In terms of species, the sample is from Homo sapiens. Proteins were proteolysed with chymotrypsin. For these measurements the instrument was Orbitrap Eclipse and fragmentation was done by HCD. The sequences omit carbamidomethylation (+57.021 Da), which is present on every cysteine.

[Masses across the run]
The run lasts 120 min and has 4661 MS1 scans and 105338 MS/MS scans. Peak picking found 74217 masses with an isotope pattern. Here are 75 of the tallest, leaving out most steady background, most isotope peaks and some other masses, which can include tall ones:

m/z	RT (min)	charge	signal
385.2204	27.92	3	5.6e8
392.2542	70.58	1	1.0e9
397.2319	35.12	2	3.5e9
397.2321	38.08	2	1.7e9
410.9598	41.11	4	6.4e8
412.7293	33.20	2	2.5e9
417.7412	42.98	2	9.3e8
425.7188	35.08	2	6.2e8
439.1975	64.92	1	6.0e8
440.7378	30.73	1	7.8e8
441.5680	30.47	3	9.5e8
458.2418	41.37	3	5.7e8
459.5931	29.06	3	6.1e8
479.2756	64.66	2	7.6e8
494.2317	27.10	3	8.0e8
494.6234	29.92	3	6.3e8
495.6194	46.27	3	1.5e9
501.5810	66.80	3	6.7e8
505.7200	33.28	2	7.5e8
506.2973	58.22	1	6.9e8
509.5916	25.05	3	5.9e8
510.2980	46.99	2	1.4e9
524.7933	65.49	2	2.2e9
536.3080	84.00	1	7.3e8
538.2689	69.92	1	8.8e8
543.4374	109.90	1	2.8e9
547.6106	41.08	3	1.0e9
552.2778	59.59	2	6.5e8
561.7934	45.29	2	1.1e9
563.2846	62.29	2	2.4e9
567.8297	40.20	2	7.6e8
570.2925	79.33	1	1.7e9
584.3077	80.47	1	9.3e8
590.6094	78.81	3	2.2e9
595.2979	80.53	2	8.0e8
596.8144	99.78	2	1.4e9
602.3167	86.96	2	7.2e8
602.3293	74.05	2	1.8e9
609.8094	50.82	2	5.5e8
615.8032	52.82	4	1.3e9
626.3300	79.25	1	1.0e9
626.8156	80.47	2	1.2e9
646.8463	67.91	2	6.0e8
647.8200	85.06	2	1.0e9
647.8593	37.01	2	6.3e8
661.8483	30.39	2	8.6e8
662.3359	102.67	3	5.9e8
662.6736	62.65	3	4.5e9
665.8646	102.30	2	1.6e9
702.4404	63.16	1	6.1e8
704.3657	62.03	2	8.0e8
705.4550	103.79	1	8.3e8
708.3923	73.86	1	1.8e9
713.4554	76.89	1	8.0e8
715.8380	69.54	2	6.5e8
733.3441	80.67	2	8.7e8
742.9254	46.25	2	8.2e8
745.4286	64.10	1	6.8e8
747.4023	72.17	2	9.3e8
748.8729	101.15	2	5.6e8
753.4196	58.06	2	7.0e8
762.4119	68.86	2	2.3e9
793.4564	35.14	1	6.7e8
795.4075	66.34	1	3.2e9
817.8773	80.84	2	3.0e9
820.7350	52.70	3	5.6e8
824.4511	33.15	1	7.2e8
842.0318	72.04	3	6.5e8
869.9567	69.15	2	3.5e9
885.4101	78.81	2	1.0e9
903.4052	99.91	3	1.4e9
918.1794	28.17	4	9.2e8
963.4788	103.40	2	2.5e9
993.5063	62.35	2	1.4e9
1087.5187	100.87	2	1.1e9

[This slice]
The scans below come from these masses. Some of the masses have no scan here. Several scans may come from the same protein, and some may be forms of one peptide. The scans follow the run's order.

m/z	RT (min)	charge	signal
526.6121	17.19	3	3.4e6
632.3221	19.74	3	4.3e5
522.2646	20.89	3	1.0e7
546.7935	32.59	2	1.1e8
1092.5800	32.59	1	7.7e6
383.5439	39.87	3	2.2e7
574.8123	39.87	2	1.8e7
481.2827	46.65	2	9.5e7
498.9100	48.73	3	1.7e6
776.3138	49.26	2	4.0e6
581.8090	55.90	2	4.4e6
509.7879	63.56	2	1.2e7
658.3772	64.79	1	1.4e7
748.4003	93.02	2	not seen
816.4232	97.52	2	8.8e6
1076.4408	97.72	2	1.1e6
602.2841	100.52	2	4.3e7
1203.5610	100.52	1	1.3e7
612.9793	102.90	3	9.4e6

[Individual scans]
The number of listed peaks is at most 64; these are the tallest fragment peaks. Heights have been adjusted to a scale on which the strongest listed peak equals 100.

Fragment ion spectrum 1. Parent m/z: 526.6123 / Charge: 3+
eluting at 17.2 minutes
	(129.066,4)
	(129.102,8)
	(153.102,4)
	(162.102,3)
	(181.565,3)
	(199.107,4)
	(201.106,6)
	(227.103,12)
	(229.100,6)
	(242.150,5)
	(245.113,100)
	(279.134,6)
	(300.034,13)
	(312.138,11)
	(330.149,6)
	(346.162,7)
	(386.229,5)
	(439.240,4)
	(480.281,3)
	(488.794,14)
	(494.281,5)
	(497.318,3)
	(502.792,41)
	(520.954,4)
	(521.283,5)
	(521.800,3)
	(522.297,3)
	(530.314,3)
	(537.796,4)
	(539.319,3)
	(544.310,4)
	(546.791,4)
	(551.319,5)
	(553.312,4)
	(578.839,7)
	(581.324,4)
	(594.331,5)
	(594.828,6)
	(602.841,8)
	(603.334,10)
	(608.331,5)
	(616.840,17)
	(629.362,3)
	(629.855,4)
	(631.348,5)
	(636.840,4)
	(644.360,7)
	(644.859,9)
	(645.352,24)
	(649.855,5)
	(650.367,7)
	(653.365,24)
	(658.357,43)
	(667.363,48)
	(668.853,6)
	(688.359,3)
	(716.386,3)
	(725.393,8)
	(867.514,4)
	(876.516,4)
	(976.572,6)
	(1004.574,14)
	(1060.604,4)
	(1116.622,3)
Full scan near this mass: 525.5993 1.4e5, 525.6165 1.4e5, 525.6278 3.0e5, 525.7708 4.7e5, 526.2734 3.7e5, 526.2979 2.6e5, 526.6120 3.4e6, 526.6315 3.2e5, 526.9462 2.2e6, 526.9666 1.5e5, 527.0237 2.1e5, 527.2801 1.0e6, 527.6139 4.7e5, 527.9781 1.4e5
Peaks accounted for:
mz,ion
129.066,b2
199.107,int. TP
201.106,int. PM-CO
227.103,y2-H2O
229.100,int. PM
242.150,b3
245.113,y2
312.138,int. PMT-H2O
330.149,int. PMT
346.162,y3
494.281,b9-NH3++
497.318,b5
502.792,b9++
551.319,b10++
608.331,b11-NH3++
616.840,b11++
658.357,b12-H2O++
667.363,b12++
668.853,y11++
716.386,y12-H2O++
725.393,y12++
867.514,b8
1004.574,b9
Potential peptides:
- GAIVRQKNHPMTPE (prob. 99%)
From: Peroxisomal multifunctional enzyme type 2 (HSD17B4, P51659)

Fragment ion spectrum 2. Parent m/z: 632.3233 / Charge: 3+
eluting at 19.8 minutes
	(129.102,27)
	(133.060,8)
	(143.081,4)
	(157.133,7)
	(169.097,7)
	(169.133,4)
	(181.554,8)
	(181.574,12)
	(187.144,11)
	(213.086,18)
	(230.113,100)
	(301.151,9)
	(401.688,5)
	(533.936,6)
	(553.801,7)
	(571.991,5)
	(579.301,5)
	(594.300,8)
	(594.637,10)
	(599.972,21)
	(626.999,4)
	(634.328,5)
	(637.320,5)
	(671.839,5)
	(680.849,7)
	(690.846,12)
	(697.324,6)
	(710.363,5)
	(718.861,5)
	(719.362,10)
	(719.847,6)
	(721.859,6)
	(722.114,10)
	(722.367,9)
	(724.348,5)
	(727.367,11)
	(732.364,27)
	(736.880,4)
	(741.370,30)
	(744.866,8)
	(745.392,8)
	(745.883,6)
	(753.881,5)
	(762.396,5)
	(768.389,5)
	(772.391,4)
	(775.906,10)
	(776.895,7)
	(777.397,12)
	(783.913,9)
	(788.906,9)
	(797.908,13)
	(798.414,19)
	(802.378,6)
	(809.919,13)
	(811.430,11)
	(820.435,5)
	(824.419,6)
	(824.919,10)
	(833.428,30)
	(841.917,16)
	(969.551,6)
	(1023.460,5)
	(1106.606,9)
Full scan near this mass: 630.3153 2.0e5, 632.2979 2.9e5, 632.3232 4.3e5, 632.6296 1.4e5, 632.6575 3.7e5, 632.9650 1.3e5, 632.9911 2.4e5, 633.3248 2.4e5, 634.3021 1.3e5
Peaks accounted for:
mz,ion
133.060,y1
157.133,a2
169.097,int. AP
213.086,y2-NH3
230.113,y2
301.151,y3
553.801,b10++
690.846,b12++
732.364,b13-H2O++
741.370,b13++
753.881,y13-H2O++
788.906,b14-H2O++
797.908,b14++
798.414,b14++ iso1
824.419,b15-H2O++
824.919,b15-NH3++
833.428,b15++
969.551,b9
1106.606,b10
Potential peptides:
- AIEGRKSNIHCNTIAPN (prob. 90%)
From: Peroxisomal multifunctional enzyme type 2 (HSD17B4, P51659)

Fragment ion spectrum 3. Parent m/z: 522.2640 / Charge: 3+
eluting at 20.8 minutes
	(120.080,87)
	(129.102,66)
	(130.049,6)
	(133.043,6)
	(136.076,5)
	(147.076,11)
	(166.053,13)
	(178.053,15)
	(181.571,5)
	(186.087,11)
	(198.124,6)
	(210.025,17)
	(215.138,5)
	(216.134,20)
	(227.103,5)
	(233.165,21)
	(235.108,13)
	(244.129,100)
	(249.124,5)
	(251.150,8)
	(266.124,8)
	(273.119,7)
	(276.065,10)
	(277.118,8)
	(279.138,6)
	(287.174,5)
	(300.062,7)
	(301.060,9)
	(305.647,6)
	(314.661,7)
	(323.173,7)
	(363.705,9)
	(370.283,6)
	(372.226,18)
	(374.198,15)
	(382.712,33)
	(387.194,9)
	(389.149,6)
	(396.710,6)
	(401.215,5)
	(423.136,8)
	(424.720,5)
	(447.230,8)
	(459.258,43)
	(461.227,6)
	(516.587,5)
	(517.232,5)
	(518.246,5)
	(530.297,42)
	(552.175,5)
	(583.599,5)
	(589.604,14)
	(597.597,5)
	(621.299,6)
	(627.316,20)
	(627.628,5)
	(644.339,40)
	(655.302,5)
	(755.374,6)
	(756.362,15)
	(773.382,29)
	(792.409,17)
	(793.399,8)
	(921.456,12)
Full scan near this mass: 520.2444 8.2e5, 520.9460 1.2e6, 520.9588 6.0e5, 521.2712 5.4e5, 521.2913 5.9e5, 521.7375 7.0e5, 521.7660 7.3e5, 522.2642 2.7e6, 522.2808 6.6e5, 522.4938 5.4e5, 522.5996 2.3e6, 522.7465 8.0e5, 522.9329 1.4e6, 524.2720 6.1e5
Peaks accounted for:
mz,ion
120.080,imm(F)
129.102,b2++
130.049,y1-NH3
133.043,imm(C(cam))
147.076,y1
186.087,int. NA
198.124,int. SK-H2O
216.134,int. SK
227.103,y2-NH3
244.129,y2
249.124,int. FE-CO
273.119,int. NAS
276.065,int. CD
277.118,int. FE
287.174,int. ASK
314.661,b5-NH3++
323.173,b5++
370.283,b3
372.226,y3
387.194,y7++
389.149,int. ICD
396.710,b6++
401.215,int. NASK
423.136,int. CDF
459.258,y4
461.227,b7++
516.587,parent-NH3+++
518.246,b8++
530.297,y5
552.175,int. CDFE
644.339,y6
755.374,y7-H2O
756.362,y7-NH3
773.382,y7
792.409,b6
921.456,b7
Potential peptides:
- KKICDFENASKPQ (prob. 99%)
From: Peroxisomal multifunctional enzyme type 2 (HSD17B4, P51659)

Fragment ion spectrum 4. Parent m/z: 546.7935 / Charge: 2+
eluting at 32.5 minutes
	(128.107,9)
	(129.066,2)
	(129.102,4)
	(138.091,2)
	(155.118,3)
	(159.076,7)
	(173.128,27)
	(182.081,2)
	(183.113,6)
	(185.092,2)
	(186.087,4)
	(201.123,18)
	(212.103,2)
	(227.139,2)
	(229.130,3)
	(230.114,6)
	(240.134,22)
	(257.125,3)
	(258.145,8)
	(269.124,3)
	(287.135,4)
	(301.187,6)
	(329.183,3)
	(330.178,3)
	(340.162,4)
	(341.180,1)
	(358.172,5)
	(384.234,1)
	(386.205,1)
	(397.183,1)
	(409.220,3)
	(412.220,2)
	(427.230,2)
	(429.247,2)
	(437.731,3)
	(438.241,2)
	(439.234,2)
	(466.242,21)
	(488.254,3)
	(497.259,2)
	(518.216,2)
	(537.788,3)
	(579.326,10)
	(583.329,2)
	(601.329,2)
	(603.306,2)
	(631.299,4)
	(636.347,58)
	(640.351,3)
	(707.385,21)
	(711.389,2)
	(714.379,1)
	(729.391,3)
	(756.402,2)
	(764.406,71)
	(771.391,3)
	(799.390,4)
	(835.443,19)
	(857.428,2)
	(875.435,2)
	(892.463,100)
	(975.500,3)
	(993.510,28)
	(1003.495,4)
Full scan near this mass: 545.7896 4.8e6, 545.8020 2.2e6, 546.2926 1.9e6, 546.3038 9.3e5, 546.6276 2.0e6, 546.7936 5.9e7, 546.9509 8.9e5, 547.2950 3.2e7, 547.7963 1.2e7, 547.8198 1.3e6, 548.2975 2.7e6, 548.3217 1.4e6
Peaks accounted for:
mz,ion
129.066,int. GA
159.076,int. TG
173.128,a2
182.081,y1
183.113,b2-H2O
186.087,int. GAG
201.123,b2
212.103,int. TGA-H2O
230.114,int. TGA
240.134,b3-H2O
257.125,int. GAGA
258.145,b3
287.135,int. TGAG
301.187,a4
329.183,b4
384.234,int. GLGR
386.205,b5
409.220,y3
439.234,b6-H2O
466.242,y4
488.254,y11-H2O++
497.259,y11++
537.788,parent-H2O++
579.326,y5
636.347,y6
707.385,y7
764.406,y8
835.443,y9
875.435,y10-NH3
892.463,y10
975.500,y11-H2O
993.510,y11
Potential peptides:
- VTGAGAGLGRAY (prob. 99%)
From: Peroxisomal multifunctional enzyme type 2 (HSD17B4, P51659)

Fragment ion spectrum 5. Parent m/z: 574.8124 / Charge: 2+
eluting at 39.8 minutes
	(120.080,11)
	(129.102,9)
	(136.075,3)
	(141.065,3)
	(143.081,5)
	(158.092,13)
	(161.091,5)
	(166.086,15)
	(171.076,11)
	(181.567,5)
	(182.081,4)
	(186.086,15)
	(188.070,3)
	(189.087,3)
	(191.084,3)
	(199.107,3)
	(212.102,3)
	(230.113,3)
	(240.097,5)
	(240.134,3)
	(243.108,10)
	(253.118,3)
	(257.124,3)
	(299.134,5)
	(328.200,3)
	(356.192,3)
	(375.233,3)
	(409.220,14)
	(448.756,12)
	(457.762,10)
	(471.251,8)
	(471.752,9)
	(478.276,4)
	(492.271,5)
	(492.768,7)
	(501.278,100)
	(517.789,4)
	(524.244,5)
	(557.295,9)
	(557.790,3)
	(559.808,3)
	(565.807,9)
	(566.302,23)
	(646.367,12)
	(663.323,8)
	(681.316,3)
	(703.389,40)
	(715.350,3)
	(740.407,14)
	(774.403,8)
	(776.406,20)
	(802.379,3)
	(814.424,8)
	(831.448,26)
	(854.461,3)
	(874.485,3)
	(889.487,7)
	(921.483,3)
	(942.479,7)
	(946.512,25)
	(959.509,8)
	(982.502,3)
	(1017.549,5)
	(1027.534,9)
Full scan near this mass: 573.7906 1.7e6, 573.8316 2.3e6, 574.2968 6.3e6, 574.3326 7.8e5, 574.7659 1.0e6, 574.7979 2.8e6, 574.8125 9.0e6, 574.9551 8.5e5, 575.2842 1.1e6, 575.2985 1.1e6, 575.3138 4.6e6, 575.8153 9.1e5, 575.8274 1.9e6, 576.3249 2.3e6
Peaks accounted for:
mz,ion
120.080,imm(F)
158.092,a2
166.086,y1
186.086,b2
243.108,b3
253.118,y2
328.200,a4
356.192,b4
409.220,y3
448.756,b8++
492.271,b9++
517.789,y9++
524.244,y4
565.807,parent-H2O++
566.302,parent-NH3++
663.323,y5-NH3
740.407,b7
776.406,y6-NH3
889.487,y7-NH3
946.512,y8-NH3
1017.549,y9-NH3
Potential peptides:
- NAGILRDRSF (prob. 99%)
From: Peroxisomal multifunctional enzyme type 2 (HSD17B4, P51659)

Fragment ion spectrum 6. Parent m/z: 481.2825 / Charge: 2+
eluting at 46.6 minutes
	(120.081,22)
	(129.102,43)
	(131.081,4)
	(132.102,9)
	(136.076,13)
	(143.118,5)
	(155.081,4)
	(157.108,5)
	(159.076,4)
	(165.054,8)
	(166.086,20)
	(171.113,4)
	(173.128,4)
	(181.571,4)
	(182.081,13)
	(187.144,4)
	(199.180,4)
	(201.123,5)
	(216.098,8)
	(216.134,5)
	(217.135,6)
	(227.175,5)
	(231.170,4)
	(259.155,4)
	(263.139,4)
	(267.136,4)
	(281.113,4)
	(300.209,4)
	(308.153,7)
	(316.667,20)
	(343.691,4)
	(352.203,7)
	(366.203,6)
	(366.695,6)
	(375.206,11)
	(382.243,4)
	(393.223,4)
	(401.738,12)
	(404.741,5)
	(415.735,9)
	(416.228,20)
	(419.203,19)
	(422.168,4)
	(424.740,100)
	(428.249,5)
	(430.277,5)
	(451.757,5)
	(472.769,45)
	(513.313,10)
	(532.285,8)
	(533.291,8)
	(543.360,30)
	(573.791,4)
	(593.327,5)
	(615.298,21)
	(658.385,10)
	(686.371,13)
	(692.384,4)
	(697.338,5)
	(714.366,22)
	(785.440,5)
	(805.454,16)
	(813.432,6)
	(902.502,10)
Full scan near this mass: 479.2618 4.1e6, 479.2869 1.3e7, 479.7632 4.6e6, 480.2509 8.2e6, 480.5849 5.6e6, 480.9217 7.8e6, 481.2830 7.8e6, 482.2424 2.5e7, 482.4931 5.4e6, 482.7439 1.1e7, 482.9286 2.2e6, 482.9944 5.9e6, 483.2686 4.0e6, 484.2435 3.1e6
Peaks accounted for:
mz,ion
120.081,imm(F)
132.102,y1
231.170,y2
308.153,b5-NH3++
316.667,b5++
366.203,b6++
415.735,b7++
419.203,b3
472.769,parent-NH3++
543.360,y5
615.298,b5-NH3
658.385,y6
714.366,b6-NH3
805.454,y7
813.432,b7-NH3
Potential peptides:
- RFDGRVVL (prob. 99%)
From: Peroxisomal multifunctional enzyme type 2 (HSD17B4, P51659)

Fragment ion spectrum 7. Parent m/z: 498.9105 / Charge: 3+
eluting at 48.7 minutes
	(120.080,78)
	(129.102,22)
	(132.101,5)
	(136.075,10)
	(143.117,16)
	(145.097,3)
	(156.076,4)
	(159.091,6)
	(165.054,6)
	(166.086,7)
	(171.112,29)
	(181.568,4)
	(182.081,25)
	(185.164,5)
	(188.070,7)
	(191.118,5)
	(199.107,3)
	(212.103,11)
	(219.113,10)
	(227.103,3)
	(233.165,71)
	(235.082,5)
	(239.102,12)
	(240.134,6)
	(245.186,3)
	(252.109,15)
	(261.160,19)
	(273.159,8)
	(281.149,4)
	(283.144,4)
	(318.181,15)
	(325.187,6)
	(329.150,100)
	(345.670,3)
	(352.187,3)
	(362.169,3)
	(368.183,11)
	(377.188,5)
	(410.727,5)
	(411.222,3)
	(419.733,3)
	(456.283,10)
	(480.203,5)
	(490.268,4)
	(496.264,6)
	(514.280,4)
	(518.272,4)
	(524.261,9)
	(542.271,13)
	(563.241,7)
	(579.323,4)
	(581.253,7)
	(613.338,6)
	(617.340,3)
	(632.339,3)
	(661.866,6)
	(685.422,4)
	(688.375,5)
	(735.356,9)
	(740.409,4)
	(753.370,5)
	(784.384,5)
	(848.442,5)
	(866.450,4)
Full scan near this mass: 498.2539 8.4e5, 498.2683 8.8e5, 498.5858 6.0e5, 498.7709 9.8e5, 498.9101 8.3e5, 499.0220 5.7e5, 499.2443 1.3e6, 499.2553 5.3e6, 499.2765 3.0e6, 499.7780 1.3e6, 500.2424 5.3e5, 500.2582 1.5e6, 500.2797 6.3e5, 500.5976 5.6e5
Peaks accounted for:
mz,ion
159.091,imm(W)
235.082,b2-NH3
252.109,b2
480.203,b4
518.272,y4
563.241,b5-H2O
581.253,b5
617.340,y5
688.375,y6
Potential peptides:
- NHPMTPEAVKANW (prob. 90%)
From: Peroxisomal multifunctional enzyme type 2 (HSD17B4, P51659)

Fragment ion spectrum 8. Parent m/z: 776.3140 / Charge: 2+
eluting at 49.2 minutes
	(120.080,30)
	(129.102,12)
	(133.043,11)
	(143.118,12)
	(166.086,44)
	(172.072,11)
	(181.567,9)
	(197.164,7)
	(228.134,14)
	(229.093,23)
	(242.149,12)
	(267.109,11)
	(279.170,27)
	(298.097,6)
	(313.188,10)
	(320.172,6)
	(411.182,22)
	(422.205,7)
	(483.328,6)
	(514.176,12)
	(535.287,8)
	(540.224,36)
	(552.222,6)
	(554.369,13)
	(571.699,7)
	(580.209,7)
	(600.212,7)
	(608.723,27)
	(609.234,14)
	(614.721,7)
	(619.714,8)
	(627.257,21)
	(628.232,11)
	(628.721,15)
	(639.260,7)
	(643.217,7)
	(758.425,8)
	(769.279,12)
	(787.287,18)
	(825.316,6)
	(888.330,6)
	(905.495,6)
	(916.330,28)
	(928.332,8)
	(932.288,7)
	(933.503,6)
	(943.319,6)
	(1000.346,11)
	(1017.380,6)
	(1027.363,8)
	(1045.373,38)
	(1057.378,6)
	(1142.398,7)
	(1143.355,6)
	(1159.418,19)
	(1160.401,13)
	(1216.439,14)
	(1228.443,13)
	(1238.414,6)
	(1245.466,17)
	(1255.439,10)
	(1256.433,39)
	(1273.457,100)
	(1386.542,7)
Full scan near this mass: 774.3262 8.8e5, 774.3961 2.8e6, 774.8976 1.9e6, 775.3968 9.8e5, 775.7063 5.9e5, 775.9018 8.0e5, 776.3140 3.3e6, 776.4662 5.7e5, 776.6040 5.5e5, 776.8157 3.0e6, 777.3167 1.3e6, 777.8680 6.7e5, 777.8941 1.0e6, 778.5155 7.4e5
Peaks accounted for:
mz,ion
120.080,imm(F)
133.043,imm(C(cam))
166.086,y1
172.072,int. NG
228.134,int. GGL
229.093,int. NGG
267.109,int. HE
279.170,y2
298.097,int. CH
411.182,b3
540.224,b4
571.699,b9-NH3++
580.209,b9++
600.212,b10-NH3++
608.723,b10++
627.257,b5
628.232,b11-H2O++
628.721,b11-NH3++
769.279,b6-H2O
787.287,b6
888.330,a7
916.330,b7
1017.380,a8
1027.363,b8-H2O
1045.373,b8
1142.398,b9-NH3
1159.418,b9
1216.439,b10
1245.466,a11
1255.439,b11-H2O
1256.433,b11-NH3
1273.457,b11
1386.542,b12
Potential peptides:
- LCHESCEENGGLF (prob. 99%)
From: Peroxisomal multifunctional enzyme type 2 (HSD17B4, P51659)

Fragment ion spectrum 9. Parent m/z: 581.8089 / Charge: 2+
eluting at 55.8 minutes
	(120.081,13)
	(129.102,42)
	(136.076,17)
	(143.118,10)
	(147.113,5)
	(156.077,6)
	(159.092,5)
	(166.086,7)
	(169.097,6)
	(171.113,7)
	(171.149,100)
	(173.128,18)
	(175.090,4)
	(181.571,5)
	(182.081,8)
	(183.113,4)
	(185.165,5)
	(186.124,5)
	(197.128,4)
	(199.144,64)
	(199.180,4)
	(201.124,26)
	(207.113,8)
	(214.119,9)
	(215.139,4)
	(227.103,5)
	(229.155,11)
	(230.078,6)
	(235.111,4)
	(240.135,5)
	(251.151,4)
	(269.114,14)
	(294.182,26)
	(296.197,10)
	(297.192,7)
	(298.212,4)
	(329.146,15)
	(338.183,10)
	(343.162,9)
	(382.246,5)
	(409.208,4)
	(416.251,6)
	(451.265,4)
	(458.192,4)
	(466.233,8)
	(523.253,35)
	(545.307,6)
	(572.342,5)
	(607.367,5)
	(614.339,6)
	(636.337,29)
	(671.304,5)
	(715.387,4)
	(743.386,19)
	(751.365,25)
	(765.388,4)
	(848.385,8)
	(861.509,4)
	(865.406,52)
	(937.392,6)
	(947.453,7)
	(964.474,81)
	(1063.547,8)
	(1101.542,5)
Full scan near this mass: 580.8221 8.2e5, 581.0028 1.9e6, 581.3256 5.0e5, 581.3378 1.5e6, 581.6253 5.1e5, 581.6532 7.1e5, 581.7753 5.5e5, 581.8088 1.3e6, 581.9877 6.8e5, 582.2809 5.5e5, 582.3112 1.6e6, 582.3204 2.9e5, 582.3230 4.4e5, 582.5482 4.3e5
Peaks accounted for:
mz,ion
120.081,imm(F)
129.102,y1-H2O
143.118,int. LG-CO
147.113,y1
171.113,int. LG
171.149,a2
186.124,int. VN-CO
199.144,b2
214.119,int. VN
230.078,int. ND
294.182,y2
298.212,b3
329.146,int. VND
343.162,int. NDL
409.208,y3
466.233,y4
523.253,y5
636.337,y6
751.365,y7
848.385,y8-NH3
865.406,y8
947.453,y9-NH3
964.474,y9
1063.547,y10
Potential peptides:
- VVVNDLGGDFK (prob. 99%)
From: Peroxisomal multifunctional enzyme type 2 (HSD17B4, P51659)

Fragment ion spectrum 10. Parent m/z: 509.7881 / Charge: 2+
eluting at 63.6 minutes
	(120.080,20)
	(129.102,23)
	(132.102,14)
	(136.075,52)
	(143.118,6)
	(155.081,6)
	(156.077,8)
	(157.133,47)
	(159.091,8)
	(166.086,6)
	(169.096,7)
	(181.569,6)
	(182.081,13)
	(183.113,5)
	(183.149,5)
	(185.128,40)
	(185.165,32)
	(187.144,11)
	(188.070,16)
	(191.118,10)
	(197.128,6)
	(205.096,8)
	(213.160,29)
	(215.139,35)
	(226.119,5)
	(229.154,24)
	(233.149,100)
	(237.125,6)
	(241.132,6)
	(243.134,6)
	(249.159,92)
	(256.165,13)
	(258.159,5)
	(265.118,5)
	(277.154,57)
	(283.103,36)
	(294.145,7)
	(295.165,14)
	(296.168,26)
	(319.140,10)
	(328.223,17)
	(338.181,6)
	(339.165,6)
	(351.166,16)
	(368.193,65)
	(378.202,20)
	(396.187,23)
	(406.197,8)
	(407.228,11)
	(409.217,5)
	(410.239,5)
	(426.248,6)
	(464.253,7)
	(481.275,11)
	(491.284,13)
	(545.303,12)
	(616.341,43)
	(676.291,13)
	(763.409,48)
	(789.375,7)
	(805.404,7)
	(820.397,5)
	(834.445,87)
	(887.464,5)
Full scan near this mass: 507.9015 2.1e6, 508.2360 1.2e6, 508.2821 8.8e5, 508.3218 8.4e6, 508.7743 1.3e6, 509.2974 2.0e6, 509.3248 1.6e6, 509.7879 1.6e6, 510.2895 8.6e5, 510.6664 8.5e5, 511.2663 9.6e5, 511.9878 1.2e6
Peaks accounted for:
mz,ion
120.080,imm(F)
132.102,y1
157.133,a2
185.128,b2
256.165,b3
409.217,y8-NH3++
545.303,y5
616.341,y6
763.409,y7
834.445,y8
887.464,b9
Potential peptides:
- ALAFAERGAL (prob. 99%)
From: Peroxisomal multifunctional enzyme type 2 (HSD17B4, P51659)

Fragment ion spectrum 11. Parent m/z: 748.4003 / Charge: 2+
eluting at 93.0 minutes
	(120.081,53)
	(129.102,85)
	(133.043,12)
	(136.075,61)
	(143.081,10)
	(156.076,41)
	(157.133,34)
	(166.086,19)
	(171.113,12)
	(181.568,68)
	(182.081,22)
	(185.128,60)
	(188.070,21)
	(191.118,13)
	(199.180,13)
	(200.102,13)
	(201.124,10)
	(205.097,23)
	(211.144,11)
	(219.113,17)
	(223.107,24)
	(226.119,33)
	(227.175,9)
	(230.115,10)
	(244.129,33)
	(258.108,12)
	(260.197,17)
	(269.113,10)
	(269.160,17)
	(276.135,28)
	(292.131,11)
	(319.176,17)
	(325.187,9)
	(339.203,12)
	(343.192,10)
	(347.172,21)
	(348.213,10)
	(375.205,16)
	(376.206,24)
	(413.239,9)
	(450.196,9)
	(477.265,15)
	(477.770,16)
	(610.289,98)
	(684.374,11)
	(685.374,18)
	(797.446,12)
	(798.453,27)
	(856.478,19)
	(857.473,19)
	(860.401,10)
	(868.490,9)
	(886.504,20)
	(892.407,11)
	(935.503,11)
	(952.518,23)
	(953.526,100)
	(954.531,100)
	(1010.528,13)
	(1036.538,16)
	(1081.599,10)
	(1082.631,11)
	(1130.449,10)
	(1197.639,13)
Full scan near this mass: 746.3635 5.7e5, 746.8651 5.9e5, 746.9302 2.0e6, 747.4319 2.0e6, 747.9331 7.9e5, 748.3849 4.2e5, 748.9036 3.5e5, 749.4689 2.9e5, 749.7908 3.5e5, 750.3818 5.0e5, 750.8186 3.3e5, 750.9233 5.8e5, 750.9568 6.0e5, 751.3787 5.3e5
Peaks accounted for:
mz,ion
120.081,imm(F)
136.075,imm(Y)
182.081,y1
191.118,a2
200.102,int. AGA
219.113,b2
269.113,y2
276.135,b3
319.176,a4
347.172,b4
610.289,y5
886.504,b9
1036.538,y9
Potential peptides:
- FAGAIGQKLPPFSY (prob. 99%)
From: Peroxisomal multifunctional enzyme type 2 (HSD17B4, P51659)

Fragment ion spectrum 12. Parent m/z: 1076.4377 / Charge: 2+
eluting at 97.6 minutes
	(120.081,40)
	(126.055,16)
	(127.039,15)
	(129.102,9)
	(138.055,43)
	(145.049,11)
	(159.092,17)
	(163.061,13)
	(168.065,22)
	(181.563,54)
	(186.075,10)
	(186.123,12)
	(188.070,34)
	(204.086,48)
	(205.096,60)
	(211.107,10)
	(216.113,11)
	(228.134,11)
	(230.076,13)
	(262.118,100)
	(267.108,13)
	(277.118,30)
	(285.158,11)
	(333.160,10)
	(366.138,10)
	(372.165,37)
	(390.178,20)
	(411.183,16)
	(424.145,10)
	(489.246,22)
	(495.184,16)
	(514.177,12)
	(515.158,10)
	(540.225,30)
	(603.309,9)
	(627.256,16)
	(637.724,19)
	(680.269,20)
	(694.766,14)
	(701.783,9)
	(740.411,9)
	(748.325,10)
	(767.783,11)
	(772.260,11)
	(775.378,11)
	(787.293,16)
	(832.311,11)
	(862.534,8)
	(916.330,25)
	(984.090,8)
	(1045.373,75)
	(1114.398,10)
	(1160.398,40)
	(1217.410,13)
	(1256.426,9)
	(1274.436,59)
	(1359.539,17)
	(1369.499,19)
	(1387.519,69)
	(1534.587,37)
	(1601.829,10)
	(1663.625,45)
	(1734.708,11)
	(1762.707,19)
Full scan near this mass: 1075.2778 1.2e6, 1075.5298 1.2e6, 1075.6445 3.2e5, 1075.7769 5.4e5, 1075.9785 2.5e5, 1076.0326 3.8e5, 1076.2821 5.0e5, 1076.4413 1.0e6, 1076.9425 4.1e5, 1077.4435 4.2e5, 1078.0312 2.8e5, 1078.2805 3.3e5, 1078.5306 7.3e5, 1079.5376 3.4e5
Against scan 8, this peptide measures about 600.25 Da heavier. Recurring here: scan 8's b3, b4, b5, b6, b7 and b8.
Peaks accounted for:
mz,ion
120.081,imm(F)
159.092,imm(W)
205.096,y1
228.134,int. GGL
230.076,int. N[Deamidated]GG
262.118,y2
267.108,int. HE
277.118,int. FE
285.158,int. VGAG
333.160,y3
372.165,y4-H2O
390.178,y4
411.183,b3
489.246,y5
540.225,b4
627.256,b5
637.724,b11++
787.293,b6
832.311,b14++
916.330,b7
1045.373,b8
1160.398,b9
1217.410,b10
1256.426,b11-H2O
1274.436,b11
1359.539,a12
1369.499,b12-H2O
1387.519,b12
1534.587,b13
1663.625,b14
1734.708,a15
1762.707,b15
Potential peptides:
- LCHESCEEN[Deamidated]GGLFEVGAGW (prob. 99%)
From: Peroxisomal multifunctional enzyme type 2 (HSD17B4, P51659)

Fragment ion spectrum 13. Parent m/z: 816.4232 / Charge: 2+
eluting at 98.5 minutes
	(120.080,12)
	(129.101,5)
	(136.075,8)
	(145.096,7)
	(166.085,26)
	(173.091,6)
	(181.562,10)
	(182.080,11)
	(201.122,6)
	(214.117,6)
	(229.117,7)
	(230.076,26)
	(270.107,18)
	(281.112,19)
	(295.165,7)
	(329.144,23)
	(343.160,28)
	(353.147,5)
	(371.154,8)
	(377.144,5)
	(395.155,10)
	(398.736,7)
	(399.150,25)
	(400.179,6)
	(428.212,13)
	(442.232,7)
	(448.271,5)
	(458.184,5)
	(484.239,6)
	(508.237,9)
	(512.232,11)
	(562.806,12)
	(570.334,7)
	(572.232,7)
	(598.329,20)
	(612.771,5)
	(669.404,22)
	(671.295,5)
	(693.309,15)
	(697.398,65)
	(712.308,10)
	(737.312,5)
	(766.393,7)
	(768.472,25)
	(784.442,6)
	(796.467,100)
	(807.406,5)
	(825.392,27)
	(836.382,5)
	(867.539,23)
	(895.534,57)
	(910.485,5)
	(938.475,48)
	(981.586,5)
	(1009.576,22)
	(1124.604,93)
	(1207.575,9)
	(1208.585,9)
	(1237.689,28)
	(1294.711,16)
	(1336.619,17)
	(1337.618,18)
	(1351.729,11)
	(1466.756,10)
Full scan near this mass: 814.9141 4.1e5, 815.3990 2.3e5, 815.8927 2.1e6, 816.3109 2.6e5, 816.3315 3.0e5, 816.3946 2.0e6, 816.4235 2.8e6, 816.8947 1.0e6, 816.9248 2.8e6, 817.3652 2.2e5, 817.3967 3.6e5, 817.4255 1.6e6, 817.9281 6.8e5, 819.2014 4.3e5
Peaks accounted for:
mz,ion
120.080,imm(F)
166.085,y1
173.091,a2
201.122,int. DL-CO
214.117,int. VN
229.117,int. DL
230.076,int. ND
281.112,y2
329.144,int. VND
343.160,int. NDL
377.144,y4-H2O
395.155,y4
398.736,b8++
400.179,int. NDLG
428.212,int. VVND
442.232,int. VNDL
448.271,b9++
508.237,y5
562.806,b11++
570.334,a6
598.329,b6
669.404,a7
697.398,b7
737.312,y7
768.472,a8
796.467,b8
836.382,y8
867.539,a9
895.534,b9
981.586,a10
1009.576,b10
1124.604,b11
1237.689,b12
1294.711,b13
1351.729,b14
1466.756,b15
Potential peptides:
- AERGALVVVNDLGGDF (prob. 99%)
From: Peroxisomal multifunctional enzyme type 2 (HSD17B4, P51659)
Probable co-eluting peptide: TADGMVHLLPGDELY/2 at m/z 815.89, with y1 182.080, y2 295.165, y6 693.309, b7 712.308, b8 825.392, b9 938.475, b12 1207.575, b13 1336.619

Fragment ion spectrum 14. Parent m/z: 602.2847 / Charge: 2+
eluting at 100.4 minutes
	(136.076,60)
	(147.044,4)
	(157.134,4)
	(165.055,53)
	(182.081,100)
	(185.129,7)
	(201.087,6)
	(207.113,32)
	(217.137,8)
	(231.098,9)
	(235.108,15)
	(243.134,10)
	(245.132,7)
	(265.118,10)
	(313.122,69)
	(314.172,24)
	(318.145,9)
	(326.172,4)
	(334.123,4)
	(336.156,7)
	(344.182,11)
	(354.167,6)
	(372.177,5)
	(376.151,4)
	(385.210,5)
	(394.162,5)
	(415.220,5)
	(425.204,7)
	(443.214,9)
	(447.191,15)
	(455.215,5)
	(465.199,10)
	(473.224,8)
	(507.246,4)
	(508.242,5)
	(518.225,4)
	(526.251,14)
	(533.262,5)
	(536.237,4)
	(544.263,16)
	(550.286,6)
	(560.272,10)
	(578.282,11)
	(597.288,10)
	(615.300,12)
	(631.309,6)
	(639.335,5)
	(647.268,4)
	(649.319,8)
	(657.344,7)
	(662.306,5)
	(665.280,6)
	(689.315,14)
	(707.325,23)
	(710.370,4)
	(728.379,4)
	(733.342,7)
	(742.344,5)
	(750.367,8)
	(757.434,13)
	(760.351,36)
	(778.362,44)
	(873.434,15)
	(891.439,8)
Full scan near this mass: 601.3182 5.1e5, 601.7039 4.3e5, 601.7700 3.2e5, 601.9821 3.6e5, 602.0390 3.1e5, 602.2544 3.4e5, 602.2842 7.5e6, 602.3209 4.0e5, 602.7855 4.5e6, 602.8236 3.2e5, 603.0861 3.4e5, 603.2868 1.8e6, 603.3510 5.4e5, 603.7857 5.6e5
Peaks accounted for:
mz,ion
136.076,imm(Y)
157.134,int. AI-CO
182.081,y1
185.129,int. AI
201.087,int. EA
207.113,a2
217.137,int. IM-CO
231.098,int. TE
235.108,b2
243.134,int. EL
245.132,int. IM
265.118,int. YT
313.122,y2
314.172,int. LEA
318.145,b3-H2O
326.172,int. TEL-H2O
336.156,b3
344.182,int. TEL
354.167,int. ELE-H2O
372.177,int. ELE
376.151,int. YTE-H2O
394.162,int. YTE
443.214,int. ELEA
447.191,b4-H2O
465.199,b4
473.224,int. TELE
507.246,int. YTEL
550.286,a5
560.272,b5-H2O
578.282,b5
689.315,b6-H2O
707.325,b6
750.367,a7
760.351,b7-H2O
778.362,b7
873.434,b8-H2O
891.439,b8
Potential peptides:
- AYTELEAIMY (prob. 99%)
From: Peroxisomal multifunctional enzyme type 2 (HSD17B4, P51659)

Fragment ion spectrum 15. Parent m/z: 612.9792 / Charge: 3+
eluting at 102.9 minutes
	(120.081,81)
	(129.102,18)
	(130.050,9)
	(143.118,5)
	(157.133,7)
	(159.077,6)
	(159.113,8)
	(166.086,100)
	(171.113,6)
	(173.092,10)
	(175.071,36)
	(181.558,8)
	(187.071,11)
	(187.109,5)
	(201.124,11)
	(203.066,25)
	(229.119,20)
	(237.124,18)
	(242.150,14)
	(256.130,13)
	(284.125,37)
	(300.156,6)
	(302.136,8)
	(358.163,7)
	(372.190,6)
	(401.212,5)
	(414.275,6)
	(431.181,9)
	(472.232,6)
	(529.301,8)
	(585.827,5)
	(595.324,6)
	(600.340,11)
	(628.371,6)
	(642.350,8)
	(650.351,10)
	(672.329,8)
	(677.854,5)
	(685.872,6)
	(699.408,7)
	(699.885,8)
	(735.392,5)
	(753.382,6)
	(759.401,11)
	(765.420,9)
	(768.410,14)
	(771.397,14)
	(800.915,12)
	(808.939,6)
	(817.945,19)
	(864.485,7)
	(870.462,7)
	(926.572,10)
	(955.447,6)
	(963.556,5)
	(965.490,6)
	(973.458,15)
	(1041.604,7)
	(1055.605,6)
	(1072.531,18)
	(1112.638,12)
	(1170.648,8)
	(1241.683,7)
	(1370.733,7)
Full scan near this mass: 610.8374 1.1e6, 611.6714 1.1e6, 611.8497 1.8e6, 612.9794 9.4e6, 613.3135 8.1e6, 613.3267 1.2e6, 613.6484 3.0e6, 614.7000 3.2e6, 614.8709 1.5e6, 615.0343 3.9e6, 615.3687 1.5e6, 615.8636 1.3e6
Peaks accounted for:
mz,ion
120.081,imm(F)
159.077,int. EG-CO
159.113,int. SV-CO
166.086,y1
173.092,int. TA
175.071,a2
187.071,int. EG
187.109,int. SV
201.124,int. VE-CO
203.066,b2
229.119,int. VE
237.124,y2
284.125,b3-H2O
300.156,int. ALD
302.136,b3
358.163,int. VEE
414.275,int. KTAL
431.181,b4
677.854,b13-H2O++
759.401,y14-H2O++
765.420,y7
768.410,y14++
800.915,b15++
808.939,y15-H2O++
817.945,y15++
864.485,y8
955.447,b9-H2O
963.556,y9
973.458,b9
1072.531,b10
Potential peptides:
- DSVEEGEKVVKTALDAF (prob. 99%)
From: Peroxisomal multifunctional enzyme type 2 (HSD17B4, P51659)

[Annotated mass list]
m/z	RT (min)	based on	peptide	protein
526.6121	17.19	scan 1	GAIVRQKNHPMTPE	HSD17B4
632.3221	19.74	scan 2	AIEGRKSNIHCNTIAPN	HSD17B4
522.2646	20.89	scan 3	KKICDFENASKPQ	HSD17B4
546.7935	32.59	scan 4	VTGAGAGLGRAY	HSD17B4
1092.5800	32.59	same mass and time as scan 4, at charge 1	VTGAGAGLGRAY	HSD17B4
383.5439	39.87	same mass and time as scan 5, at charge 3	NAGILRDRSF	HSD17B4
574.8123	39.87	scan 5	NAGILRDRSF	HSD17B4
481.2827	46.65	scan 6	RFDGRVVL	HSD17B4
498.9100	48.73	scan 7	NHPMTPEAVKANW	HSD17B4
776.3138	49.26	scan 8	LCHESCEENGGLF	HSD17B4
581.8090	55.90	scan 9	VVVNDLGGDFK	HSD17B4
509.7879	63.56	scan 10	ALAFAERGAL	HSD17B4
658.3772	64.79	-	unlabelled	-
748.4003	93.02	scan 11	FAGAIGQKLPPFSY	HSD17B4
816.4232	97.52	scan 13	AERGALVVVNDLGGDF	HSD17B4
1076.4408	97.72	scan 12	LCHESCEEN[Deamidated]GGLFEVGAGW	HSD17B4
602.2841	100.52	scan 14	AYTELEAIMY	HSD17B4
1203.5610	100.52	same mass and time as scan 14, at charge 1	AYTELEAIMY	HSD17B4
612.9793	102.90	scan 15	DSVEEGEKVVKTALDAF	HSD17B4

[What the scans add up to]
- Scans 1, 2, 3, 4, 5, 6, 7, 8, 9, 10, 11, 12, 13, 14 and 15: 15 peptides of Peroxisomal multifunctional enzyme type 2 (HSD17B4, P51659). These scans cover residues 6-46, 74-90, 99-108, 179-195, 225-243, 254-286 and 324-347 of its 736 residues.